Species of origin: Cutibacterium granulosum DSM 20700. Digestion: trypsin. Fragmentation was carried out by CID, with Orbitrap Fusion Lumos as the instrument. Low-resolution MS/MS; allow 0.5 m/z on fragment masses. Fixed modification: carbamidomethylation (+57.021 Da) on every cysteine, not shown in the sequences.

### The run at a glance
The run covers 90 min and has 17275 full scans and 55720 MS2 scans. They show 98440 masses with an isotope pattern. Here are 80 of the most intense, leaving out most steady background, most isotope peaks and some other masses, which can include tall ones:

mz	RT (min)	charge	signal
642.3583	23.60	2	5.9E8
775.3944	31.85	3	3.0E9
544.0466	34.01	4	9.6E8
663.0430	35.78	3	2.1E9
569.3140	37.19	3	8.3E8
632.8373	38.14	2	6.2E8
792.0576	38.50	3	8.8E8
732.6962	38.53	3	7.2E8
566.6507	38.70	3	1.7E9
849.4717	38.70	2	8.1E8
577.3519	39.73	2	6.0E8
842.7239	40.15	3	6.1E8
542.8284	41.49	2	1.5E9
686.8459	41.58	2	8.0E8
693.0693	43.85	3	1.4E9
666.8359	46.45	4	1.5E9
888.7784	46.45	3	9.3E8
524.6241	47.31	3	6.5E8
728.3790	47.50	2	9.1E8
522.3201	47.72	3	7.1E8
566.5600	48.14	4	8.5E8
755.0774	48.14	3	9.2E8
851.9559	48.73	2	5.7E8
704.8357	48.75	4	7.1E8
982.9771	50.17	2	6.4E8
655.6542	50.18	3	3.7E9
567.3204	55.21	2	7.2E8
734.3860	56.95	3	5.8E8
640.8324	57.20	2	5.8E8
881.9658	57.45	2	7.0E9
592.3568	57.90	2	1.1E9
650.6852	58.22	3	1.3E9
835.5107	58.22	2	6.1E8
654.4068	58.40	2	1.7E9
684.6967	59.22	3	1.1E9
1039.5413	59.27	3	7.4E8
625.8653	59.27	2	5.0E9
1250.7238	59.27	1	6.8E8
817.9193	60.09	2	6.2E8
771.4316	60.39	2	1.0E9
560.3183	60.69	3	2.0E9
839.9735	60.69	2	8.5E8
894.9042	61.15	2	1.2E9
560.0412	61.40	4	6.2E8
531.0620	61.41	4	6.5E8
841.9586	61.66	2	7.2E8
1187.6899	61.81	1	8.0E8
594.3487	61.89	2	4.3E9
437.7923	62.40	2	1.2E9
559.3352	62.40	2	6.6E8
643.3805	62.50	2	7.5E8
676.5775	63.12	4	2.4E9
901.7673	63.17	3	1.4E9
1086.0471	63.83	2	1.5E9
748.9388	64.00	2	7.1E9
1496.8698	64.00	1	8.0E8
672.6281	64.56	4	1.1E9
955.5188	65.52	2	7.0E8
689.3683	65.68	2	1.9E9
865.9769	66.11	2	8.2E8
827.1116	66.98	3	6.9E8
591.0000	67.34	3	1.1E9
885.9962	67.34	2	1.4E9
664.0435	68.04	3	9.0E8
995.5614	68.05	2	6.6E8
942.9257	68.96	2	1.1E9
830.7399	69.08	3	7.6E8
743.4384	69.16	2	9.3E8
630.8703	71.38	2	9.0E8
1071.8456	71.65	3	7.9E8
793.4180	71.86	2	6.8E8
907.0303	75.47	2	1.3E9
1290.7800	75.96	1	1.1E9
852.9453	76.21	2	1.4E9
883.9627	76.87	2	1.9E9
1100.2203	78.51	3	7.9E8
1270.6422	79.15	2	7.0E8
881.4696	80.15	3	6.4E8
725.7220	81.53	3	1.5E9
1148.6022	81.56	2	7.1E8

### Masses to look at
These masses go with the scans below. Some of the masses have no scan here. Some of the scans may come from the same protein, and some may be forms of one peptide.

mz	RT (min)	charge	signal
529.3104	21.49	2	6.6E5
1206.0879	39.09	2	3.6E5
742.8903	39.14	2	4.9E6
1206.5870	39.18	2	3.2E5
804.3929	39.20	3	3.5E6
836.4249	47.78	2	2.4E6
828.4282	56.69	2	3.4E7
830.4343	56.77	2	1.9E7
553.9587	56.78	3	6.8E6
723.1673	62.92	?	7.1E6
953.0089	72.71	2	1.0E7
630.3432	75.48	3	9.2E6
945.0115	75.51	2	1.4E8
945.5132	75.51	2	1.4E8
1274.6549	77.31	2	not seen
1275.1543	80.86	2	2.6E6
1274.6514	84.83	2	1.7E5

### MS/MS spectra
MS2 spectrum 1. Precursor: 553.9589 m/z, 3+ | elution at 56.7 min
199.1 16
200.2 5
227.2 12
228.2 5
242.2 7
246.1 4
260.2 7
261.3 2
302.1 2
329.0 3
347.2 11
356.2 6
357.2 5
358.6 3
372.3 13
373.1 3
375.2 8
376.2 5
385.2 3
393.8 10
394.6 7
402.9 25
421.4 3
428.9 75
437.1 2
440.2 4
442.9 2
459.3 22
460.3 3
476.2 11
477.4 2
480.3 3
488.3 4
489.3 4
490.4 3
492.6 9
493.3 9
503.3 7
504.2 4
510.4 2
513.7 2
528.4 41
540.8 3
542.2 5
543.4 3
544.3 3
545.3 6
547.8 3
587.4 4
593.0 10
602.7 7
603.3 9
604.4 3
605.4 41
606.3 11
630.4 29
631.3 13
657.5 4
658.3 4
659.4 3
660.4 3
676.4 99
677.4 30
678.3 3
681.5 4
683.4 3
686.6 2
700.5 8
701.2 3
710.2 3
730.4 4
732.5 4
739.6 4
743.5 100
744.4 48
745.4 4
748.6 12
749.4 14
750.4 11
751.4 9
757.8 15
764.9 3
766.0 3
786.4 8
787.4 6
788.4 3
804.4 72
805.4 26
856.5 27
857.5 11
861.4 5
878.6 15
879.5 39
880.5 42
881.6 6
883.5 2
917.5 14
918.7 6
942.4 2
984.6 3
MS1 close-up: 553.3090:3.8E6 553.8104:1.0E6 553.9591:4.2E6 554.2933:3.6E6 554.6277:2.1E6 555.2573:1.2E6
Identified fragments:
* 260.2 = y2 +LK
* 347.2 = y3 +S
* 476.2 = y4 +E
* 605.4 = y5 +E
* 676.4 = y6 +A
* 804.4 = y7 +Q
* 402.9 = y7²⁺
* 917.5 = y8 +L
* 630.4 = b5
* 743.5 = b6 +L
* 372.3 = b6²⁺
* 856.5 = b7 +L
* 428.9 = b7²⁺
* 984.6 = b8 +Q
* 528.4 = b9²⁺ +A
* 593.0 = b10²⁺ +E
* 757.8 = b13²⁺ +ESL
* 786.4 = y7-H2O
* 393.8 = y7-H2O²⁺
* 748.6 = b13-H2O²⁺
* 459.3 = y8²⁺ or y4-NH3
* 477.4 = y4 M+1
* 606.3 = y5 M+1
* 631.3 = b5 M+1
* 677.4 = y6 M+1
* 744.4 = b6 M+1
* 805.4 = y7 M+1
* 857.5 = b7 M+1
Top hit: HLDTYLLQAEESLK (0.99)

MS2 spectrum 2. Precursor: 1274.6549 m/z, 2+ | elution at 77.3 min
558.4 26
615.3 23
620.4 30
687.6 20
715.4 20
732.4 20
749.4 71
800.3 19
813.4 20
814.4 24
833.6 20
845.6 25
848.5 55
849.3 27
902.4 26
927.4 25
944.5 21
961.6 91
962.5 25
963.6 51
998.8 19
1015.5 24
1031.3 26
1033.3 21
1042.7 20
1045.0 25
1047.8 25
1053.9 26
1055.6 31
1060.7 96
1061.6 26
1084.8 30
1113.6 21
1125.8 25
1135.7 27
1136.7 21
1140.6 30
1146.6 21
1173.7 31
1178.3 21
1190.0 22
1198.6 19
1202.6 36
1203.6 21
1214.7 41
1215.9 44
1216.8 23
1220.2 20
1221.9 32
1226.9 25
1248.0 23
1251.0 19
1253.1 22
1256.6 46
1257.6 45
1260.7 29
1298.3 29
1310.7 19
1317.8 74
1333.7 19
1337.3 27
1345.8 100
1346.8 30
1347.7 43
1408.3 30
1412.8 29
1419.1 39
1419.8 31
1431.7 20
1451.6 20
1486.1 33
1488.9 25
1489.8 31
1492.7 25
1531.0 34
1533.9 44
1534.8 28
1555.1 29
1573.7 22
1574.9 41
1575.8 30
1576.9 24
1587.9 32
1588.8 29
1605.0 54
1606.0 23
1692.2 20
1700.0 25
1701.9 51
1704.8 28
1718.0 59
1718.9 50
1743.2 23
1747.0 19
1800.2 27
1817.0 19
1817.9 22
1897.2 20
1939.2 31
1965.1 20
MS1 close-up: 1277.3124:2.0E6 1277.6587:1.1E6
Identified fragments:
* 620.4 = y6
* 749.4 = y7 +E
* 848.5 = y8 +V
* 961.6 = y9 +I
* 1060.7 = y10 +V
* 1173.7 = y11 +L
* 1260.7 = y12 +S
* 1317.8 = y13 +G
* 1533.9 = y15 +DT
* 1605.0 = y16 +A
* 1718.0 = y17 +L
* 1817.0 = y18 +V
* 1190.0 = y24²⁺
* 1488.9 = b16
* 1800.2 = b19 +VIV
* 1042.7 = y10-H2O
* 1700.0 = y17-H2O
* 715.4 = b8-NH3
* 1113.6 = b12-NH3
* 732.4 = y7-NH3 or b8
* 944.5 = y9-NH3 or b10
* 1587.9 = b17 or y16-NH3
* 849.3 = y8 M+1
* 962.5 = y9 M+1
* 1061.6 = y10 M+1
* 1534.8 = y15 M+1
* 1606.0 = y16 M+1
* 1718.9 = y17 M+1
* 1817.9 = y18 M+1
Top hit: VAVSGGNFVLADTGSLVIVESEGN(deam)GR (0.90)

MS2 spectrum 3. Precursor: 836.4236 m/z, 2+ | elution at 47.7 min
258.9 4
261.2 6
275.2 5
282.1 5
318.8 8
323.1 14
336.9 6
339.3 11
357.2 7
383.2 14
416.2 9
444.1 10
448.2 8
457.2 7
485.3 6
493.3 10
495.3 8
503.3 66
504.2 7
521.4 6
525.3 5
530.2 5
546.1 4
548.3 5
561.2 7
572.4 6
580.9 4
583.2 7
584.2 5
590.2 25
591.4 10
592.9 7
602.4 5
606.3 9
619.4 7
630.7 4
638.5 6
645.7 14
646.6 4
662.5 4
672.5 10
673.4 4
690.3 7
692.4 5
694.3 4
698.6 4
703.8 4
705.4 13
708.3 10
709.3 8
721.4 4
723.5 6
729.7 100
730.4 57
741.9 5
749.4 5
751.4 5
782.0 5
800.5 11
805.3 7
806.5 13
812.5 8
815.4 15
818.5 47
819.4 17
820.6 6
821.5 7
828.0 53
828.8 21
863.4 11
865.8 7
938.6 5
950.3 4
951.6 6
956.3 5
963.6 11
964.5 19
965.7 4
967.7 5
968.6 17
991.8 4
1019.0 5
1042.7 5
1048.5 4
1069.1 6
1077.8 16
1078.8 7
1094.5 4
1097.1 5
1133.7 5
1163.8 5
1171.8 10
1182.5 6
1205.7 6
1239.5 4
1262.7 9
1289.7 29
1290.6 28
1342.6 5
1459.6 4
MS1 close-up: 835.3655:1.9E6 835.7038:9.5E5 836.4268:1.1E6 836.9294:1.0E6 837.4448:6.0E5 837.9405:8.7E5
Identified fragments:
* 448.2 = y4
* 561.2 = y5 +L
* 708.3 = y6 +F
* 963.6 = y9 +PGT
* 1077.8 = y10 +N
* 1289.7 = y12 +PD
* 645.7 = y12²⁺
* 729.7 = y14²⁺ +PA
* 383.2 = b4
* 806.5 = b8
* 863.4 = b9 +G
* 964.5 = b10 +T
* 692.4 = b7-NH3
* 1094.5 = b11-NH3
* 1078.8 = y10 M+1
* 1290.6 = y12 M+1
Top hit: LTPAPDNPGTFLGM(ox)PK (0.99)

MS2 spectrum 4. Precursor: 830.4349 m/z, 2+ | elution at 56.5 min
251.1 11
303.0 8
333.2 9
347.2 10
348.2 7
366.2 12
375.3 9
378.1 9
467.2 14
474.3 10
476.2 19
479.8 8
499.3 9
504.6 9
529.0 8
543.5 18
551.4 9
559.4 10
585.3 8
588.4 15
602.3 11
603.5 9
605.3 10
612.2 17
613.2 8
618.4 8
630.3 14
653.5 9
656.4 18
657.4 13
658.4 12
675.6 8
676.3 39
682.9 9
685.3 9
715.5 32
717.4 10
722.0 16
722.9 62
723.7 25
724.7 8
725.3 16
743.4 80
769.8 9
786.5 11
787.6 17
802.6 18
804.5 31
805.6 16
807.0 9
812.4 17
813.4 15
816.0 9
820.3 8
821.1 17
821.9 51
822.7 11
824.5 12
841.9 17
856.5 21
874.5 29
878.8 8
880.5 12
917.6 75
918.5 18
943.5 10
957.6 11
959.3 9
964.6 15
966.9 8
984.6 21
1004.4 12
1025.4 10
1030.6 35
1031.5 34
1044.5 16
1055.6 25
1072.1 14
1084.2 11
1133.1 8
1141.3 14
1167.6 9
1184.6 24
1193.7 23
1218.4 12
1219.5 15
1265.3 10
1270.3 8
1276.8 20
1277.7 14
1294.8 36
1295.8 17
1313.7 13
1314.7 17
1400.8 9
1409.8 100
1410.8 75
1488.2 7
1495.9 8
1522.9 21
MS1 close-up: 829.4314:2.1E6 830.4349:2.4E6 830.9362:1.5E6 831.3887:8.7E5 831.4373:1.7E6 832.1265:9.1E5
The same neutral mass as scan 1, at another charge and at about the same time. Shared peaks include scan 1's b7, b8, y3, y4, y5, y6, y7 and y8.
Identified fragments:
* 347.2 = y3 +SLK
* 476.2 = y4 +E
* 605.3 = y5 +E
* 676.3 = y6 +A
* 804.5 = y7 +Q
* 917.6 = y8 +L
* 1030.6 = y9 +L
* 1193.7 = y10 +Y
* 1294.8 = y11 +T
* 1409.8 = y12 +D
* 1522.9 = y13 +L
* 251.1 = b2 +HL
* 366.2 = b3 +D
* 467.2 = b4 +T
* 630.3 = b5 +Y
* 743.4 = b6 +L
* 856.5 = b7 +L
* 984.6 = b8 +Q
* 1055.6 = b9 +A
* 1184.6 = b10 +E
* 1313.7 = b11 +E
* 1400.8 = b12 +S
* 786.5 = y7-H2O
* 1276.8 = y11-H2O
* 1495.9 = b13-H2O
* 602.3 = a5
* 715.5 = a6
* 588.4 = y5-NH3 or y10-H2O²⁺
* 805.6 = y7 M+1
* 918.5 = y8 M+1
* 1277.7 = y11-H2O M+1
* 1295.8 = y11 M+1
* 1410.8 = y12 M+1
Top hit: HLDTYLLQAEESLK (0.99)

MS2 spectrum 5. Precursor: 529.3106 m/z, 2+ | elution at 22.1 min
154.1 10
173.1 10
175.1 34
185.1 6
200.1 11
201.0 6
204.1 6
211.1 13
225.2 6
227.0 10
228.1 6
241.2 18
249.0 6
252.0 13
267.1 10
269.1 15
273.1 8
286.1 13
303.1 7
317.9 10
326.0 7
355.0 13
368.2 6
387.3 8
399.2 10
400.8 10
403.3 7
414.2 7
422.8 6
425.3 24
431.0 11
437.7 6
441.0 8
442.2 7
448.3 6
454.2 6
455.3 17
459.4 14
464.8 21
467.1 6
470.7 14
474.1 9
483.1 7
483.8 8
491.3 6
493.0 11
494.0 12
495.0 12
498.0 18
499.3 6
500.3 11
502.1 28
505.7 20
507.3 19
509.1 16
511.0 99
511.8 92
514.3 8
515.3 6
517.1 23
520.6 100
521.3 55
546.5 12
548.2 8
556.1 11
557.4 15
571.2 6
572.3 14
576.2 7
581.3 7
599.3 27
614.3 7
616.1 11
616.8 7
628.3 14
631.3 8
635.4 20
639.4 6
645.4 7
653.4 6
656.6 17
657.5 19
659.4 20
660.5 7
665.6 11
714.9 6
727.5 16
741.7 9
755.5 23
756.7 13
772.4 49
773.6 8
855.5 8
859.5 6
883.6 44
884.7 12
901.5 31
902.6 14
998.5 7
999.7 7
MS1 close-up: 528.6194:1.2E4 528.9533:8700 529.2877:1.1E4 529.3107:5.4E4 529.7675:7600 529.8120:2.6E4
Identified fragments:
* 175.1 = y1 +R
* 303.1 = y2 +Q
* 459.4 = y4 +GV
* 572.3 = y5 +I
* 659.4 = y6 +S
* 772.4 = y7 +L
* 901.5 = y8 +E
* 286.1 = b2 +RE
* 399.2 = b3 +L
* 599.3 = b5 +SI
* 755.5 = b7 +GV
* 883.6 = b8 +Q
* 269.1 = b2-NH3
* 581.3 = b5-H2O
* 639.4 = b6-NH3
* 727.5 = a7
* 855.5 = a8
* 520.6 = prec-H2O²⁺
* 660.5 = y6 M+1
* 773.6 = y7 M+1
* 884.7 = b8 M+1
* 902.6 = y8 M+1
Top hit: RELSIGVQR (0.99)

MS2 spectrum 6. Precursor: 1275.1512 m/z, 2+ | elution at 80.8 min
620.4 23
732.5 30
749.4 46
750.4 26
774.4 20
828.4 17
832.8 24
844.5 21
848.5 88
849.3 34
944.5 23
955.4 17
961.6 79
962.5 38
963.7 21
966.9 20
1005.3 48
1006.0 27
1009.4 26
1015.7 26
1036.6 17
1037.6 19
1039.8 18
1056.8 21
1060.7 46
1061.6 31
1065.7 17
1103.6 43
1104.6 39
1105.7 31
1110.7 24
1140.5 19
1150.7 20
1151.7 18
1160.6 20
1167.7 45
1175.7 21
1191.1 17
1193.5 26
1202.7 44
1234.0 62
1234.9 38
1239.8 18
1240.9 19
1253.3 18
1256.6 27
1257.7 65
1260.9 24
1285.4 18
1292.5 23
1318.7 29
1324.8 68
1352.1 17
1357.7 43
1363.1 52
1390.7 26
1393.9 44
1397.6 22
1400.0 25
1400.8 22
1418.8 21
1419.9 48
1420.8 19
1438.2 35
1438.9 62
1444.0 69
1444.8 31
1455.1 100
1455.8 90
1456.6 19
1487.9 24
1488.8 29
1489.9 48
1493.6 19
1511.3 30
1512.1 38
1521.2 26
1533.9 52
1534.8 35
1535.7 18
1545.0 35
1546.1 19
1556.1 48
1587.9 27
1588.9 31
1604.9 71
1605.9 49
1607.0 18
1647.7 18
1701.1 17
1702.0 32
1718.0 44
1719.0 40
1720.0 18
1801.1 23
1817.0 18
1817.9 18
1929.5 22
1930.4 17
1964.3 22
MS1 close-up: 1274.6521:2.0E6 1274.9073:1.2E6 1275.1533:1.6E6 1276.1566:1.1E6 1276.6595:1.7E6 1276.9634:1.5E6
Identified fragments:
* 620.4 = y6
* 749.4 = y7 +E
* 848.5 = y8 +V
* 961.6 = y9 +I
* 1060.7 = y10 +V
* 1418.8 = y14
* 1533.9 = y15 +D
* 1604.9 = y16 +A
* 1718.0 = y17 +L
* 1817.0 = y18 +V
* 1964.3 = y19 +F
* 1039.8 = y20²⁺ +N
* 732.5 = b8
* 1015.7 = b11 +VLA
* 1488.8 = b16
* 1701.1 = b18 +VI
* 944.5 = y9-NH3 or b10
* 1587.9 = y16-NH3 or b17
* 750.4 = y7 M+1
* 849.3 = y8 M+1
* 962.5 = y9 M+1
* 1061.6 = y10 M+1
* 1534.8 = y15 M+1
* 1605.9 = y16 M+1
* 1719.0 = y17 M+1
* 1817.9 = y18 M+1
Top hit: VAVSGGNFVLADTGSLVIVESEGN(deam)GR as its M+1 isotope (0.80)

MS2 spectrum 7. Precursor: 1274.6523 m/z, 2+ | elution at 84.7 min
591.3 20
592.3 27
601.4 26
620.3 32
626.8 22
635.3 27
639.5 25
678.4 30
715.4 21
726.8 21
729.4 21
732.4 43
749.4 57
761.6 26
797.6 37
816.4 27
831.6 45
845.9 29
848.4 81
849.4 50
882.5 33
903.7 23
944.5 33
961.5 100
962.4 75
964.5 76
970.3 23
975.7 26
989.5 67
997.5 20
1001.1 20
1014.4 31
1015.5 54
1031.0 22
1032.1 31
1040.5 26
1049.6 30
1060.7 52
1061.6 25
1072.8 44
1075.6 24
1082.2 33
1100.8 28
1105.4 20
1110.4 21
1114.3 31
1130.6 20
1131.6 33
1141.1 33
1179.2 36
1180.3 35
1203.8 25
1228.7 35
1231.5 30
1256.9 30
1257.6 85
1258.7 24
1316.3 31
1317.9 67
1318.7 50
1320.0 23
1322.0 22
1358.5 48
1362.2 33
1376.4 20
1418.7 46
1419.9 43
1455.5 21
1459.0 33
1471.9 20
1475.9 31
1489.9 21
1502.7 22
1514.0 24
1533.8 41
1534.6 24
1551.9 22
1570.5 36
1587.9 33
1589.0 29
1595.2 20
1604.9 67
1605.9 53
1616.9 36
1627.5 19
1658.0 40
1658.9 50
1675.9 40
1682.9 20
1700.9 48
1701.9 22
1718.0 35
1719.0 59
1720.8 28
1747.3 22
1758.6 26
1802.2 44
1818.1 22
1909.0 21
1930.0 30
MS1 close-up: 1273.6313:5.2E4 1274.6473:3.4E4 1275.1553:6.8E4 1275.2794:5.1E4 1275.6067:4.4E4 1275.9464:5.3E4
The same precursor as scan 2, but 7 min later. The peaks in common include that scan's y7, y8, y9, y10, y13, y15, y16 and y17.
Identified fragments:
* 620.3 = y6
* 749.4 = y7 +E
* 848.4 = y8 +V
* 961.5 = y9 +I
* 1060.7 = y10 +V
* 1317.9 = y13 +GSL
* 1418.7 = y14 +T
* 1533.8 = y15 +D
* 1604.9 = y16 +A
* 1718.0 = y17 +L
* 732.4 = b8
* 831.6 = b9 +V
* 944.5 = b10 +L
* 1015.5 = b11 +A
* 1130.6 = b12 +D
* 1231.5 = b13 +T
* 1587.9 = b17
* 1700.9 = b18 +I
* 715.4 = b8-NH3
* 997.5 = b11-H2O
* 1471.9 = b16-NH3
* 1682.9 = b18-H2O
* 849.4 = y8 M+1
* 962.4 = y9 M+1
* 1061.6 = y10 M+1
* 1318.7 = y13 M+1
* 1419.9 = y14 M+1
* 1589.0 = b17 M+1
* 1605.9 = y16 M+1
* 1701.9 = b18 M+1
Top hit: VAVSGGNFVLADTGSLVIVESEGN(deam)GR (0.80)

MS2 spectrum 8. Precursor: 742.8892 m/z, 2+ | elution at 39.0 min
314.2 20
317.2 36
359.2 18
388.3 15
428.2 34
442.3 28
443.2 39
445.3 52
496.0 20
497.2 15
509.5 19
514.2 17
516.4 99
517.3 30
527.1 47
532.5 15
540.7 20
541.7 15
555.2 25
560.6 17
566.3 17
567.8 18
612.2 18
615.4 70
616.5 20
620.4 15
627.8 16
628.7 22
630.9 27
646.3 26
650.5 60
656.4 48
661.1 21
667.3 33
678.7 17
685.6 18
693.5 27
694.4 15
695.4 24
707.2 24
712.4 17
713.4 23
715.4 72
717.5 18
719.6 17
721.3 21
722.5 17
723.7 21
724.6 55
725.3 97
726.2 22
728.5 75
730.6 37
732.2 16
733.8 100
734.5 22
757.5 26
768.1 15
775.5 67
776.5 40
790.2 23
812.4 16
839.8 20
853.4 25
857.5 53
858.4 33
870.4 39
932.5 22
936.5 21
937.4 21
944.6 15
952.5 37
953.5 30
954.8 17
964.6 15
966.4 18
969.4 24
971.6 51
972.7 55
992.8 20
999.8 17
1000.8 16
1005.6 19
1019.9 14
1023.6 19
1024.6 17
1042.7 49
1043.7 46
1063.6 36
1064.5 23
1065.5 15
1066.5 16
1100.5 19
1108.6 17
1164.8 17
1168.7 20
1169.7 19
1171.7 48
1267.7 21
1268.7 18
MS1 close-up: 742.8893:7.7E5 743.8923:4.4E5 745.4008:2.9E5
Identified fragments:
* 317.2 = y3 +VAK
* 445.3 = y4 +Q
* 516.4 = y5 +A
* 615.4 = y6 +V
* 728.5 = y7 +I
* 857.5 = y8 +E
* 971.6 = y9 +N
* 1042.7 = y10 +A
* 1171.7 = y11 +E
* 650.5 = y12²⁺ +Q
* 314.2 = b3 +NAQ
* 443.2 = b4 +E
* 514.2 = b5 +A
* 870.4 = b8 +NEI
* 1267.7 = b12
* 853.4 = b8-NH3
* 733.8 = prec-H2O²⁺
* 517.3 = y5 M+1
* 616.5 = y6 M+1
* 858.4 = y8 M+1
* 1268.7 = b12 M+1
Top hit: NAQEANEIVAQVAK (0.99)

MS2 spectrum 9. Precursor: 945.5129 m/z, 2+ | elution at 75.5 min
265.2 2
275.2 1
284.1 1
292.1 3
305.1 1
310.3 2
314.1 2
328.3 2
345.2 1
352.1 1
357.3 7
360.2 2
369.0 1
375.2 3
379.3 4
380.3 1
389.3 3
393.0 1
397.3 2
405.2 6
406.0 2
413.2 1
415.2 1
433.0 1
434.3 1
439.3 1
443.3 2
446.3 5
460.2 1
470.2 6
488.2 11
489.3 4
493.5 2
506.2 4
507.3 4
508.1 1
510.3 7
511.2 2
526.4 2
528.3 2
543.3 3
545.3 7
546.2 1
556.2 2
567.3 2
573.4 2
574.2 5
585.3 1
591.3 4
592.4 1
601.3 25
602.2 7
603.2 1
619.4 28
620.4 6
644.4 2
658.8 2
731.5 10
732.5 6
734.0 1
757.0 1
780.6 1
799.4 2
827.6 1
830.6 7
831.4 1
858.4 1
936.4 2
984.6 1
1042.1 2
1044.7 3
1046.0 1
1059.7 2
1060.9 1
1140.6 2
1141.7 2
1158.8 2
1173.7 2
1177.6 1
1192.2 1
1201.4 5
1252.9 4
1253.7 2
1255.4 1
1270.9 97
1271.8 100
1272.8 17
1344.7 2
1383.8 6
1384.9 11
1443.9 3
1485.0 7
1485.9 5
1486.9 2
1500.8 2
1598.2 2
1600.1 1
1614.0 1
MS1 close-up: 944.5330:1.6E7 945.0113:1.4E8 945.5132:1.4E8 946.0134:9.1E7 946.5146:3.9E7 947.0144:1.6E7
Identified fragments:
* 389.3 = y3 +IEK
* 446.3 = y4 +G
* 545.3 = y5 +V
* 731.5 = y7 +SV
* 830.6 = y8 +V
* 1044.7 = y10 +TL
* 1173.7 = y11 +E
* 1270.9 = y12 +P
* 1383.8 = y13 +L
* 1485.0 = y14 +T
* 292.1 = b2 +MC
* 405.2 = b3 +L
* 506.2 = b4 +T
* 619.4 = b5 +L
* 1158.8 = b10
* 1344.7 = b12 +SV
* 1443.9 = b13 +V
* 1252.9 = y12-H2O
* 488.2 = b4-H2O
* 601.3 = b5-H2O
* 591.3 = a5
* 406.0 = b3 M+1
* 489.3 = b4-H2O M+1
* 546.2 = y5 M+1
* 602.2 = b5-H2O M+1
* 620.4 = b5 M+1
* 831.4 = y8 M+1
* 1485.9 = y14 M+1
Top hit: MCLTLPETLVSVVGIEK as its M+1 isotope (0.99)

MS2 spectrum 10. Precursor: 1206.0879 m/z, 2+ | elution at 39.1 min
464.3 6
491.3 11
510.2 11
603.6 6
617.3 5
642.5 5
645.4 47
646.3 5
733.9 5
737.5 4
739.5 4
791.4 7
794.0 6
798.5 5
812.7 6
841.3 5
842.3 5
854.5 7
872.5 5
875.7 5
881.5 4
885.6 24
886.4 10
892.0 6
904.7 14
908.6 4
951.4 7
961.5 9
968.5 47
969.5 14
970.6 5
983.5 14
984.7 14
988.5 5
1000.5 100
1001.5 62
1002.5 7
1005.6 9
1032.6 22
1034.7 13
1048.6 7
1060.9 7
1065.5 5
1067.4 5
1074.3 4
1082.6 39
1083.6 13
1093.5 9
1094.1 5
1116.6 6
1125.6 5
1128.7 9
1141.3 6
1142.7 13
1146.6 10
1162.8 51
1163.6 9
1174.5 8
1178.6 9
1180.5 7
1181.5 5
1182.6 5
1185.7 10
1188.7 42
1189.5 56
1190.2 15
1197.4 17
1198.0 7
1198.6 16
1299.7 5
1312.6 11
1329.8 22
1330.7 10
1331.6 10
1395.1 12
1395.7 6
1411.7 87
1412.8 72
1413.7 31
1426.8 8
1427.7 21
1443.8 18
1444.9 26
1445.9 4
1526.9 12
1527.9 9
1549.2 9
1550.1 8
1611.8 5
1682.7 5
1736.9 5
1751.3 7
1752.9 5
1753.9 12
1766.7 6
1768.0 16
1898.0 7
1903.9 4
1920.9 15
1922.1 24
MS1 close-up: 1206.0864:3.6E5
Identified fragments:
* 645.4 = y6
* 968.5 = y9 +PPE
* 1082.6 = y10 +N
* 1411.7 = y13 +ISE
* 1526.9 = y14 +D
* 1752.9 = y16 +PE
* 1920.9 = y18 +PA
* 491.3 = b4
* 885.6 = b8
* 1000.5 = b9 +D
* 1329.8 = b12 +ISE
* 1443.8 = b13 +N
* 1766.7 = b16 +PPE
* 854.5 = y8-NH3
* 1065.5 = y10-NH3
* 1903.9 = y18-NH3
* 642.5 = b6-NH3
* 739.5 = b7-NH3
* 983.5 = b9-NH3
* 1182.6 = b11-H2O
* 1312.6 = b12-NH3
* 1426.8 = b13-NH3
* 1197.4 = prec-H2O²⁺
* 646.3 = y6 M+1
* 886.4 = b8 M+1
* 969.5 = y9 M+1
* 1001.5 = b9 M+1
* 1083.6 = y10 M+1
* 1330.7 = b12 M+1
* 1412.8 = y13 M+1
* 1527.9 = y14 M+1
Top hit: NYGRPAPEDISENPPELTNAAR (0.90)

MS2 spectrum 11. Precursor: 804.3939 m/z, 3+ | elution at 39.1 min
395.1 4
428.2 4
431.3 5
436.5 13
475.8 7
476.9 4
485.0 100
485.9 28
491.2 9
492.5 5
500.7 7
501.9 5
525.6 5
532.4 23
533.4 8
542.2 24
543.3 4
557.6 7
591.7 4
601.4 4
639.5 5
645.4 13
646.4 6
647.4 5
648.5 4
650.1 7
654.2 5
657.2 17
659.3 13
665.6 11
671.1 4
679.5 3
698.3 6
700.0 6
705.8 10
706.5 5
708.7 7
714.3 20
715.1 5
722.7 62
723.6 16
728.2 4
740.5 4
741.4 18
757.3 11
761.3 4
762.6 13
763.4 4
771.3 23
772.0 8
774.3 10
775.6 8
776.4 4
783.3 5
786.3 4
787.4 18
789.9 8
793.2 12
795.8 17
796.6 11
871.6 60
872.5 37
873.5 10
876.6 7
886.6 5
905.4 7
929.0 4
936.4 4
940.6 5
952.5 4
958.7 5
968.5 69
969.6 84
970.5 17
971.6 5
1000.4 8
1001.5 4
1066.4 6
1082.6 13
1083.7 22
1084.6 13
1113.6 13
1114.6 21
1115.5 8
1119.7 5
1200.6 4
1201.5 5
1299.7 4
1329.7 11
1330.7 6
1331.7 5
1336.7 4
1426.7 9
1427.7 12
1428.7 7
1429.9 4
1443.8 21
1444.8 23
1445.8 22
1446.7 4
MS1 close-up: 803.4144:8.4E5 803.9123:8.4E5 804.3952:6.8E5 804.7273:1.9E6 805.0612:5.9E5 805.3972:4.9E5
The same neutral mass as scan 10, at another charge and at about the same time. Shared peaks include scan 10's b4, b9, b12, b13, y6, y9 and y10.
Identified fragments:
* 431.3 = y4
* 532.4 = y5 +T
* 645.4 = y6 +L
* 871.6 = y8 +PE
* 436.5 = y8²⁺
* 968.5 = y9 +P
* 485.0 = y9²⁺
* 1082.6 = y10 +N
* 491.2 = b4
* 659.3 = b6 +PA
* 1000.4 = b9 +PED
* 500.7 = b9²⁺
* 1113.6 = b10 +I
* 1200.6 = b11 +S
* 1329.7 = b12 +E
* 665.6 = b12²⁺
* 1443.8 = b13 +N
* 722.7 = b13²⁺
* 771.3 = b14²⁺ +P
* 940.6 = b17²⁺ +PEL
* 1083.7 = b20²⁺ +TNA
* 533.4 = y5 M+1
* 646.4 = y6 M+1
* 872.5 = y8 M+1
* 1001.5 = b9 M+1
* 1330.7 = b12 M+1
* 1444.8 = b13 M+1
Top hit: NYGRPAPEDISENPPELTNAAR (0.99)

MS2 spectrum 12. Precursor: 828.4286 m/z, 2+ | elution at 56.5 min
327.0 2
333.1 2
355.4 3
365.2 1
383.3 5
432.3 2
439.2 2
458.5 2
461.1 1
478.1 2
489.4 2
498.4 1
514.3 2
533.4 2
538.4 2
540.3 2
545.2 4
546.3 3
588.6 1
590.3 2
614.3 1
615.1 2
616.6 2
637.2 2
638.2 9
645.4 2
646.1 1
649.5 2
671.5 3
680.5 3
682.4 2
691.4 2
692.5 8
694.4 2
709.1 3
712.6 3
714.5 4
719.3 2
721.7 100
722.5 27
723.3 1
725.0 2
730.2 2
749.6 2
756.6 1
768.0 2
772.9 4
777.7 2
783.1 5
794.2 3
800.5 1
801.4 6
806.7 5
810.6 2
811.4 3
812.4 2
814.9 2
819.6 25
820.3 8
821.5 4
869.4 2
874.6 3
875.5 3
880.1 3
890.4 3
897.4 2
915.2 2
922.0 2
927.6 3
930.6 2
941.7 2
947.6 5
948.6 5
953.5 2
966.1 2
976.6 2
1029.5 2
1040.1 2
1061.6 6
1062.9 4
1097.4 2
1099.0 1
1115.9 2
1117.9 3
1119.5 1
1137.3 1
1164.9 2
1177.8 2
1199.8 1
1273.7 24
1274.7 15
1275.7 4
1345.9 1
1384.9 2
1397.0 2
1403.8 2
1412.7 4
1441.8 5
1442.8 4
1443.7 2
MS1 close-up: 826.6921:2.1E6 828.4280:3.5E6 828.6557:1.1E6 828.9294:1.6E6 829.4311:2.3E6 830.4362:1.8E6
Relative to scan 3, this peptide measures about 15.99 Da lighter. Recurring here: that scan's b4. Shifted by that mass, divided by the ion's charge: that scan's y5 to 545.2, y10 to 1061.6, y12 to 1273.7, y14²⁺ to 721.7.
Identified fragments:
* 545.2 = y5
* 1061.6 = y10
* 1273.7 = y12 +PD
* 1441.8 = y14 +PA
* 721.7 = y14²⁺
* 383.3 = b4
* 1412.7 = b14
* 691.4 = b7-H2O
* 819.6 = prec-H2O²⁺
* 820.3 = prec-NH3²⁺
* 1274.7 = y12 M+1
* 1442.8 = y14 M+1
Top hit: LTPAPDNPGTFLGMPK (0.99)

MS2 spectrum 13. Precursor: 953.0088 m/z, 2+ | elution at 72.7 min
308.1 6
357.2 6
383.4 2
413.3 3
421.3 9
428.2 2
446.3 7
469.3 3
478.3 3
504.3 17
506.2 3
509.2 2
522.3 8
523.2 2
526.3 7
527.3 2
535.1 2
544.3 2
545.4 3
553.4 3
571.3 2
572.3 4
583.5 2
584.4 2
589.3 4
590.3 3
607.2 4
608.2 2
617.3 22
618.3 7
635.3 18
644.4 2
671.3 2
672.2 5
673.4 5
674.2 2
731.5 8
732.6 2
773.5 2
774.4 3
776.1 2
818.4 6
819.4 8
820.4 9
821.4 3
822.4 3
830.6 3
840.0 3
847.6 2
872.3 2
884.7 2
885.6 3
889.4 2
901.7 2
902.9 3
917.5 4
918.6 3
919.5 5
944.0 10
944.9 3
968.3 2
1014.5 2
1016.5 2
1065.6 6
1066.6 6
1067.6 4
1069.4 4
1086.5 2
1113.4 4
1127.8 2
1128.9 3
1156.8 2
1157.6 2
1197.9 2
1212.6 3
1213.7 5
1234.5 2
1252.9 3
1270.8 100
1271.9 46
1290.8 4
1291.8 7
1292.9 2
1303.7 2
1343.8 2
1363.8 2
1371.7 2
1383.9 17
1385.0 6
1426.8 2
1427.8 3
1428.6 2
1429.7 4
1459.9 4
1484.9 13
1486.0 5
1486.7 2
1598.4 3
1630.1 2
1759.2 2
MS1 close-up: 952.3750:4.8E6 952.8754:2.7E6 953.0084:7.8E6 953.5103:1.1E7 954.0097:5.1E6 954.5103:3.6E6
Identified fragments:
* 446.3 = y4
* 545.4 = y5 +V
* 644.4 = y6 +V
* 731.5 = y7 +S
* 830.6 = y8 +V
* 1270.8 = y12
* 1383.9 = y13 +L
* 1484.9 = y14 +T
* 308.1 = b2 +M(ox)C
* 421.3 = b3 +L
* 522.3 = b4 +T
* 635.3 = b5 +L
* 1459.9 = b13
* 1630.1 = b15 +GI
* 504.3 = b4-H2O
* 617.3 = b5-H2O
* 944.0 = prec-H2O²⁺
* 523.2 = b4 M+1
* 618.3 = b5-H2O M+1
* 1271.9 = y12 M+1
* 1385.0 = y13 M+1
* 1486.0 = y14 M+1
Top hit: M(ox)CLTLPETLVSVVGIEK (0.99)

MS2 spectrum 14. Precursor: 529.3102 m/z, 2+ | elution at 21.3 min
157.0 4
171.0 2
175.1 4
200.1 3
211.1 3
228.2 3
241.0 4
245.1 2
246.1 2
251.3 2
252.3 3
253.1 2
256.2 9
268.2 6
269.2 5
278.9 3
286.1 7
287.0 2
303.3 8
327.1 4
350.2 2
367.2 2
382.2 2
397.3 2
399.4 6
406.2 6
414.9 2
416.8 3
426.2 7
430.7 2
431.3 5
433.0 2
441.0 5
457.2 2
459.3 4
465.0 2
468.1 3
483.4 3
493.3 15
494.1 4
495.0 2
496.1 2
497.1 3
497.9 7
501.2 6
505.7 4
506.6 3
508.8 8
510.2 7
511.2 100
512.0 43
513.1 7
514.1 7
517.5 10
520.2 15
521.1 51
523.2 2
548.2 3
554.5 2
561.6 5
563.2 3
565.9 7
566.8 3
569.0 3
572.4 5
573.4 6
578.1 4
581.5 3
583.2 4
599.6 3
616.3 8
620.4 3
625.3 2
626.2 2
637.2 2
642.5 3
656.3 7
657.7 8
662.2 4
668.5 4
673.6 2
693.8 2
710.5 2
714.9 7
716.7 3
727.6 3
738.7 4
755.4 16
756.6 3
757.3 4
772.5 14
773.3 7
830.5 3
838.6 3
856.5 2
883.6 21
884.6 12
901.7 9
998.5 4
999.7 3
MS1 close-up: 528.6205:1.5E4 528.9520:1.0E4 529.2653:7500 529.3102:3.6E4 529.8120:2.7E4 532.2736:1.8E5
Same precursor as scan 5. Shared peaks include scan 5's b7, b8, y1, y4, y5, y7 and y8.
Identified fragments:
* 175.1 = y1 +R
* 459.3 = y4 +GVQ
* 572.4 = y5 +I
* 772.5 = y7 +LS
* 901.7 = y8 +E
* 656.3 = b6
* 755.4 = b7 +V
* 883.6 = b8 +Q
* 268.2 = b2-H2O
* 382.2 = b3-NH3
* 520.2 = prec-H2O²⁺
* 756.6 = b7 M+1
* 773.3 = y7 M+1
* 884.6 = b8 M+1
Top hit: RELSIGVQR (0.99)

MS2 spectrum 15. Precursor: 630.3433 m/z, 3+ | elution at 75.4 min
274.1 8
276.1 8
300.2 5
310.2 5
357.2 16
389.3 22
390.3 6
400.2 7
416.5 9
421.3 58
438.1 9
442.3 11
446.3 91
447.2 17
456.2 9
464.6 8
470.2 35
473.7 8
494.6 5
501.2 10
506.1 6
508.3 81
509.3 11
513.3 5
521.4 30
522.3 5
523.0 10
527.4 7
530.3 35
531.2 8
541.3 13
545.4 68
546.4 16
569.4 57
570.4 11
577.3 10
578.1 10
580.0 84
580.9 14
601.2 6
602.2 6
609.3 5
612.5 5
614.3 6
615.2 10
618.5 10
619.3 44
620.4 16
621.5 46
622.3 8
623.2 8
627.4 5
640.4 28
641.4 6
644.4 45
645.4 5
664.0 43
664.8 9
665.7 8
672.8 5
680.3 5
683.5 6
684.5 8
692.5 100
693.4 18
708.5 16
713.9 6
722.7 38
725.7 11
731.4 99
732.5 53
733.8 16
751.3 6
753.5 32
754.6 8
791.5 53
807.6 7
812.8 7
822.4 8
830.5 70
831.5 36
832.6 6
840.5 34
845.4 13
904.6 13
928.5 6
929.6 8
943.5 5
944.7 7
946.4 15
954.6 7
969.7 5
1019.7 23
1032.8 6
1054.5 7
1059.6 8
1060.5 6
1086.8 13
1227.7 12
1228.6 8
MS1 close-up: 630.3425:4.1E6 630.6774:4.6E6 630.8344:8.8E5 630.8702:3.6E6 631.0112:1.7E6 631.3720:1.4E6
Relative to scan 13, this peptide measures about 15.99 Da lighter. Recurring here: scan 13's y4, y5, y6, y7 and y8. Moved by the same mass: scan 13's b5 to 619.3.
Identified fragments:
* 276.1 = y2 +EK
* 389.3 = y3 +I
* 446.3 = y4 +G
* 545.4 = y5 +V
* 644.4 = y6 +V
* 731.4 = y7 +S
* 830.5 = y8 +V
* 943.5 = y9 +L
* 523.0 = y10²⁺ +T
* 692.5 = y13²⁺ +LPE
* 619.3 = b5
* 845.4 = b7 +PE
* 946.4 = b8 +T
* 473.7 = b8²⁺
* 1059.6 = b9 +L
* 530.3 = b9²⁺
* 580.0 = b10²⁺ +V
* 722.7 = b13²⁺ +SVV
* 807.6 = b15²⁺ +GI
* 527.4 = y5-H2O
* 274.1 = b2-H2O
* 928.5 = b8-H2O
* 521.4 = b9-H2O²⁺
* 1227.7 = b11-H2O
* 614.3 = b11-H2O²⁺
* 664.0 = b12-H2O²⁺
* 390.3 = y3 M+1
* 447.2 = y4 M+1
* 546.4 = y5 M+1
* 620.4 = b5 M+1
* 645.4 = y6 M+1
* 732.5 = y7 M+1
* 831.5 = y8 M+1
* 1060.5 = b9 M+1
* 1228.6 = b11-H2O M+1
Top hit: MCLTLPETLVSVVGIEK (0.99)

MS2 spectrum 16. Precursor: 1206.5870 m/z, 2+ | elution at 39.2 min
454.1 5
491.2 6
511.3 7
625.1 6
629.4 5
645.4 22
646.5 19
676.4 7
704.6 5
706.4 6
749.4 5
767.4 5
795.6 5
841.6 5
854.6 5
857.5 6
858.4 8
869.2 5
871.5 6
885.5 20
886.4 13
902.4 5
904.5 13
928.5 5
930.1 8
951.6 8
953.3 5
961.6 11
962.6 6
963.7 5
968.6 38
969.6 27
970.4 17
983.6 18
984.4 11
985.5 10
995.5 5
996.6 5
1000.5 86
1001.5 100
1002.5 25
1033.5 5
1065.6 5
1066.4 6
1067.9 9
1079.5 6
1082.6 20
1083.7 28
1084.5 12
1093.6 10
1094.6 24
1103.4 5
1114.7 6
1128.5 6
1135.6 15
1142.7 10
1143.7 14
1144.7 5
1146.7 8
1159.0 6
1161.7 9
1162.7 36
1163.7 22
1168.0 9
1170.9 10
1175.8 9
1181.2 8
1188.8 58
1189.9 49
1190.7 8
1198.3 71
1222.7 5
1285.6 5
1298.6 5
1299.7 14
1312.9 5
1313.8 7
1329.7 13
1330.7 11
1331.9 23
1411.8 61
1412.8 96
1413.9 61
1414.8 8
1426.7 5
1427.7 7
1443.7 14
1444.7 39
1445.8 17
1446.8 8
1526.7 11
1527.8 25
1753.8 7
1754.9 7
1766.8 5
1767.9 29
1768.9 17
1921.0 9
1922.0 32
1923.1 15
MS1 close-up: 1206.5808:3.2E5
Relative to scan 10, the neutral mass is about 1.00 Da heavier. Shared peaks include that scan's b4, b8, b9, b12, y6 and y9.
Identified fragments:
* 645.4 = y6
* 871.5 = y8 +PE
* 968.6 = y9 +P
* 1083.7 = y10 +N(deam)
* 1299.7 = y12 +SE
* 1412.8 = y13 +I
* 1527.8 = y14 +D
* 1753.8 = y16 +PE
* 1922.0 = y18 +PA
* 961.6 = y18²⁺
* 491.2 = b4
* 885.5 = b8
* 1000.5 = b9 +D
* 1329.7 = b12 +ISE
* 1444.7 = b13 +N(deam)
* 1767.9 = b16 +PPE
* 854.6 = y8-NH3
* 951.6 = y9-NH3
* 1065.6 = y10-H2O
* 983.6 = b9-NH3
* 1426.7 = b13-H2O
* 1427.7 = b13-NH3
* 857.5 = a8
* 886.4 = b8 M+1
* 969.6 = y9 M+1
* 1084.5 = y10 M+1
* 1330.7 = b12 M+1
* 1413.9 = y13 M+1
* 1445.8 = b13 M+1
* 1754.9 = y16 M+1
* 1768.9 = b16 M+1
* 1923.1 = y18 M+1
Top hit: NYGRPAPEDISEN(deam)PPELTNAAR (0.65) or NYGRPAPEDISENPPELTNAAR as its M+1 isotope (0.25)
The extra dalton could be deamidation or an isotope peak.

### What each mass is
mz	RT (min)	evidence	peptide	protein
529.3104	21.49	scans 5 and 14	RELSIGVQR	(4Fe-4S) protein (A0A9X5LU36)
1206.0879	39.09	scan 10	NYGRPAPEDISENPPELTNAAR	(4Fe-4S) protein (A0A9X5LU36)
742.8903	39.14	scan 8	NAQEANEIVAQVAK	(4Fe-4S) protein (A0A9X5LU36)
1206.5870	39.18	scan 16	NYGRPAPEDISEN(deam)PPELTNAAR (uncertain)	(4Fe-4S) protein (A0A9X5LU36)
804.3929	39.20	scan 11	NYGRPAPEDISENPPELTNAAR	(4Fe-4S) protein (A0A9X5LU36)
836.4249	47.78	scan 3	LTPAPDNPGTFLGM(ox)PK	(4Fe-4S) protein (A0A9X5LU36)
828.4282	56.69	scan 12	LTPAPDNPGTFLGMPK	(4Fe-4S) protein (A0A9X5LU36)
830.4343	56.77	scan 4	HLDTYLLQAEESLK	(4Fe-4S) protein (A0A9X5LU36)
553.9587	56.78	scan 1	HLDTYLLQAEESLK	(4Fe-4S) protein (A0A9X5LU36)
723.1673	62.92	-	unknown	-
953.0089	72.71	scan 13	M(ox)CLTLPETLVSVVGIEK	(4Fe-4S) protein (A0A9X5LU36)
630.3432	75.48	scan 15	MCLTLPETLVSVVGIEK	(4Fe-4S) protein (A0A9X5LU36)
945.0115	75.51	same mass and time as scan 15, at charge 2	MCLTLPETLVSVVGIEK	(4Fe-4S) protein (A0A9X5LU36)
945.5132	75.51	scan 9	MCLTLPETLVSVVGIEK as its M+1 isotope	(4Fe-4S) protein (A0A9X5LU36)
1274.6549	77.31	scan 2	VAVSGGNFVLADTGSLVIVESEGN(deam)GR	(4Fe-4S) protein (A0A9X5LU36)
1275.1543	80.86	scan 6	VAVSGGNFVLADTGSLVIVESEGN(deam)GR as its M+1 isotope (uncertain)	(4Fe-4S) protein (A0A9X5LU36), if the peptide is right
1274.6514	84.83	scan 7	VAVSGGNFVLADTGSLVIVESEGN(deam)GR (uncertain)	(4Fe-4S) protein (A0A9X5LU36), if the peptide is right

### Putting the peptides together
- Scans 1, 2, 3, 4, 5, 8, 9, 10, 11, 12, 13, 14, 15 and 16: 7 peptides of (4Fe-4S) protein (L860_08665, A0A9X5LU36). These scans cover residues 18-33, 40-48, 89-102, 113-126, 199-220 and 232-274 of its 510 residues. Scans 6 and 7 may belong here too.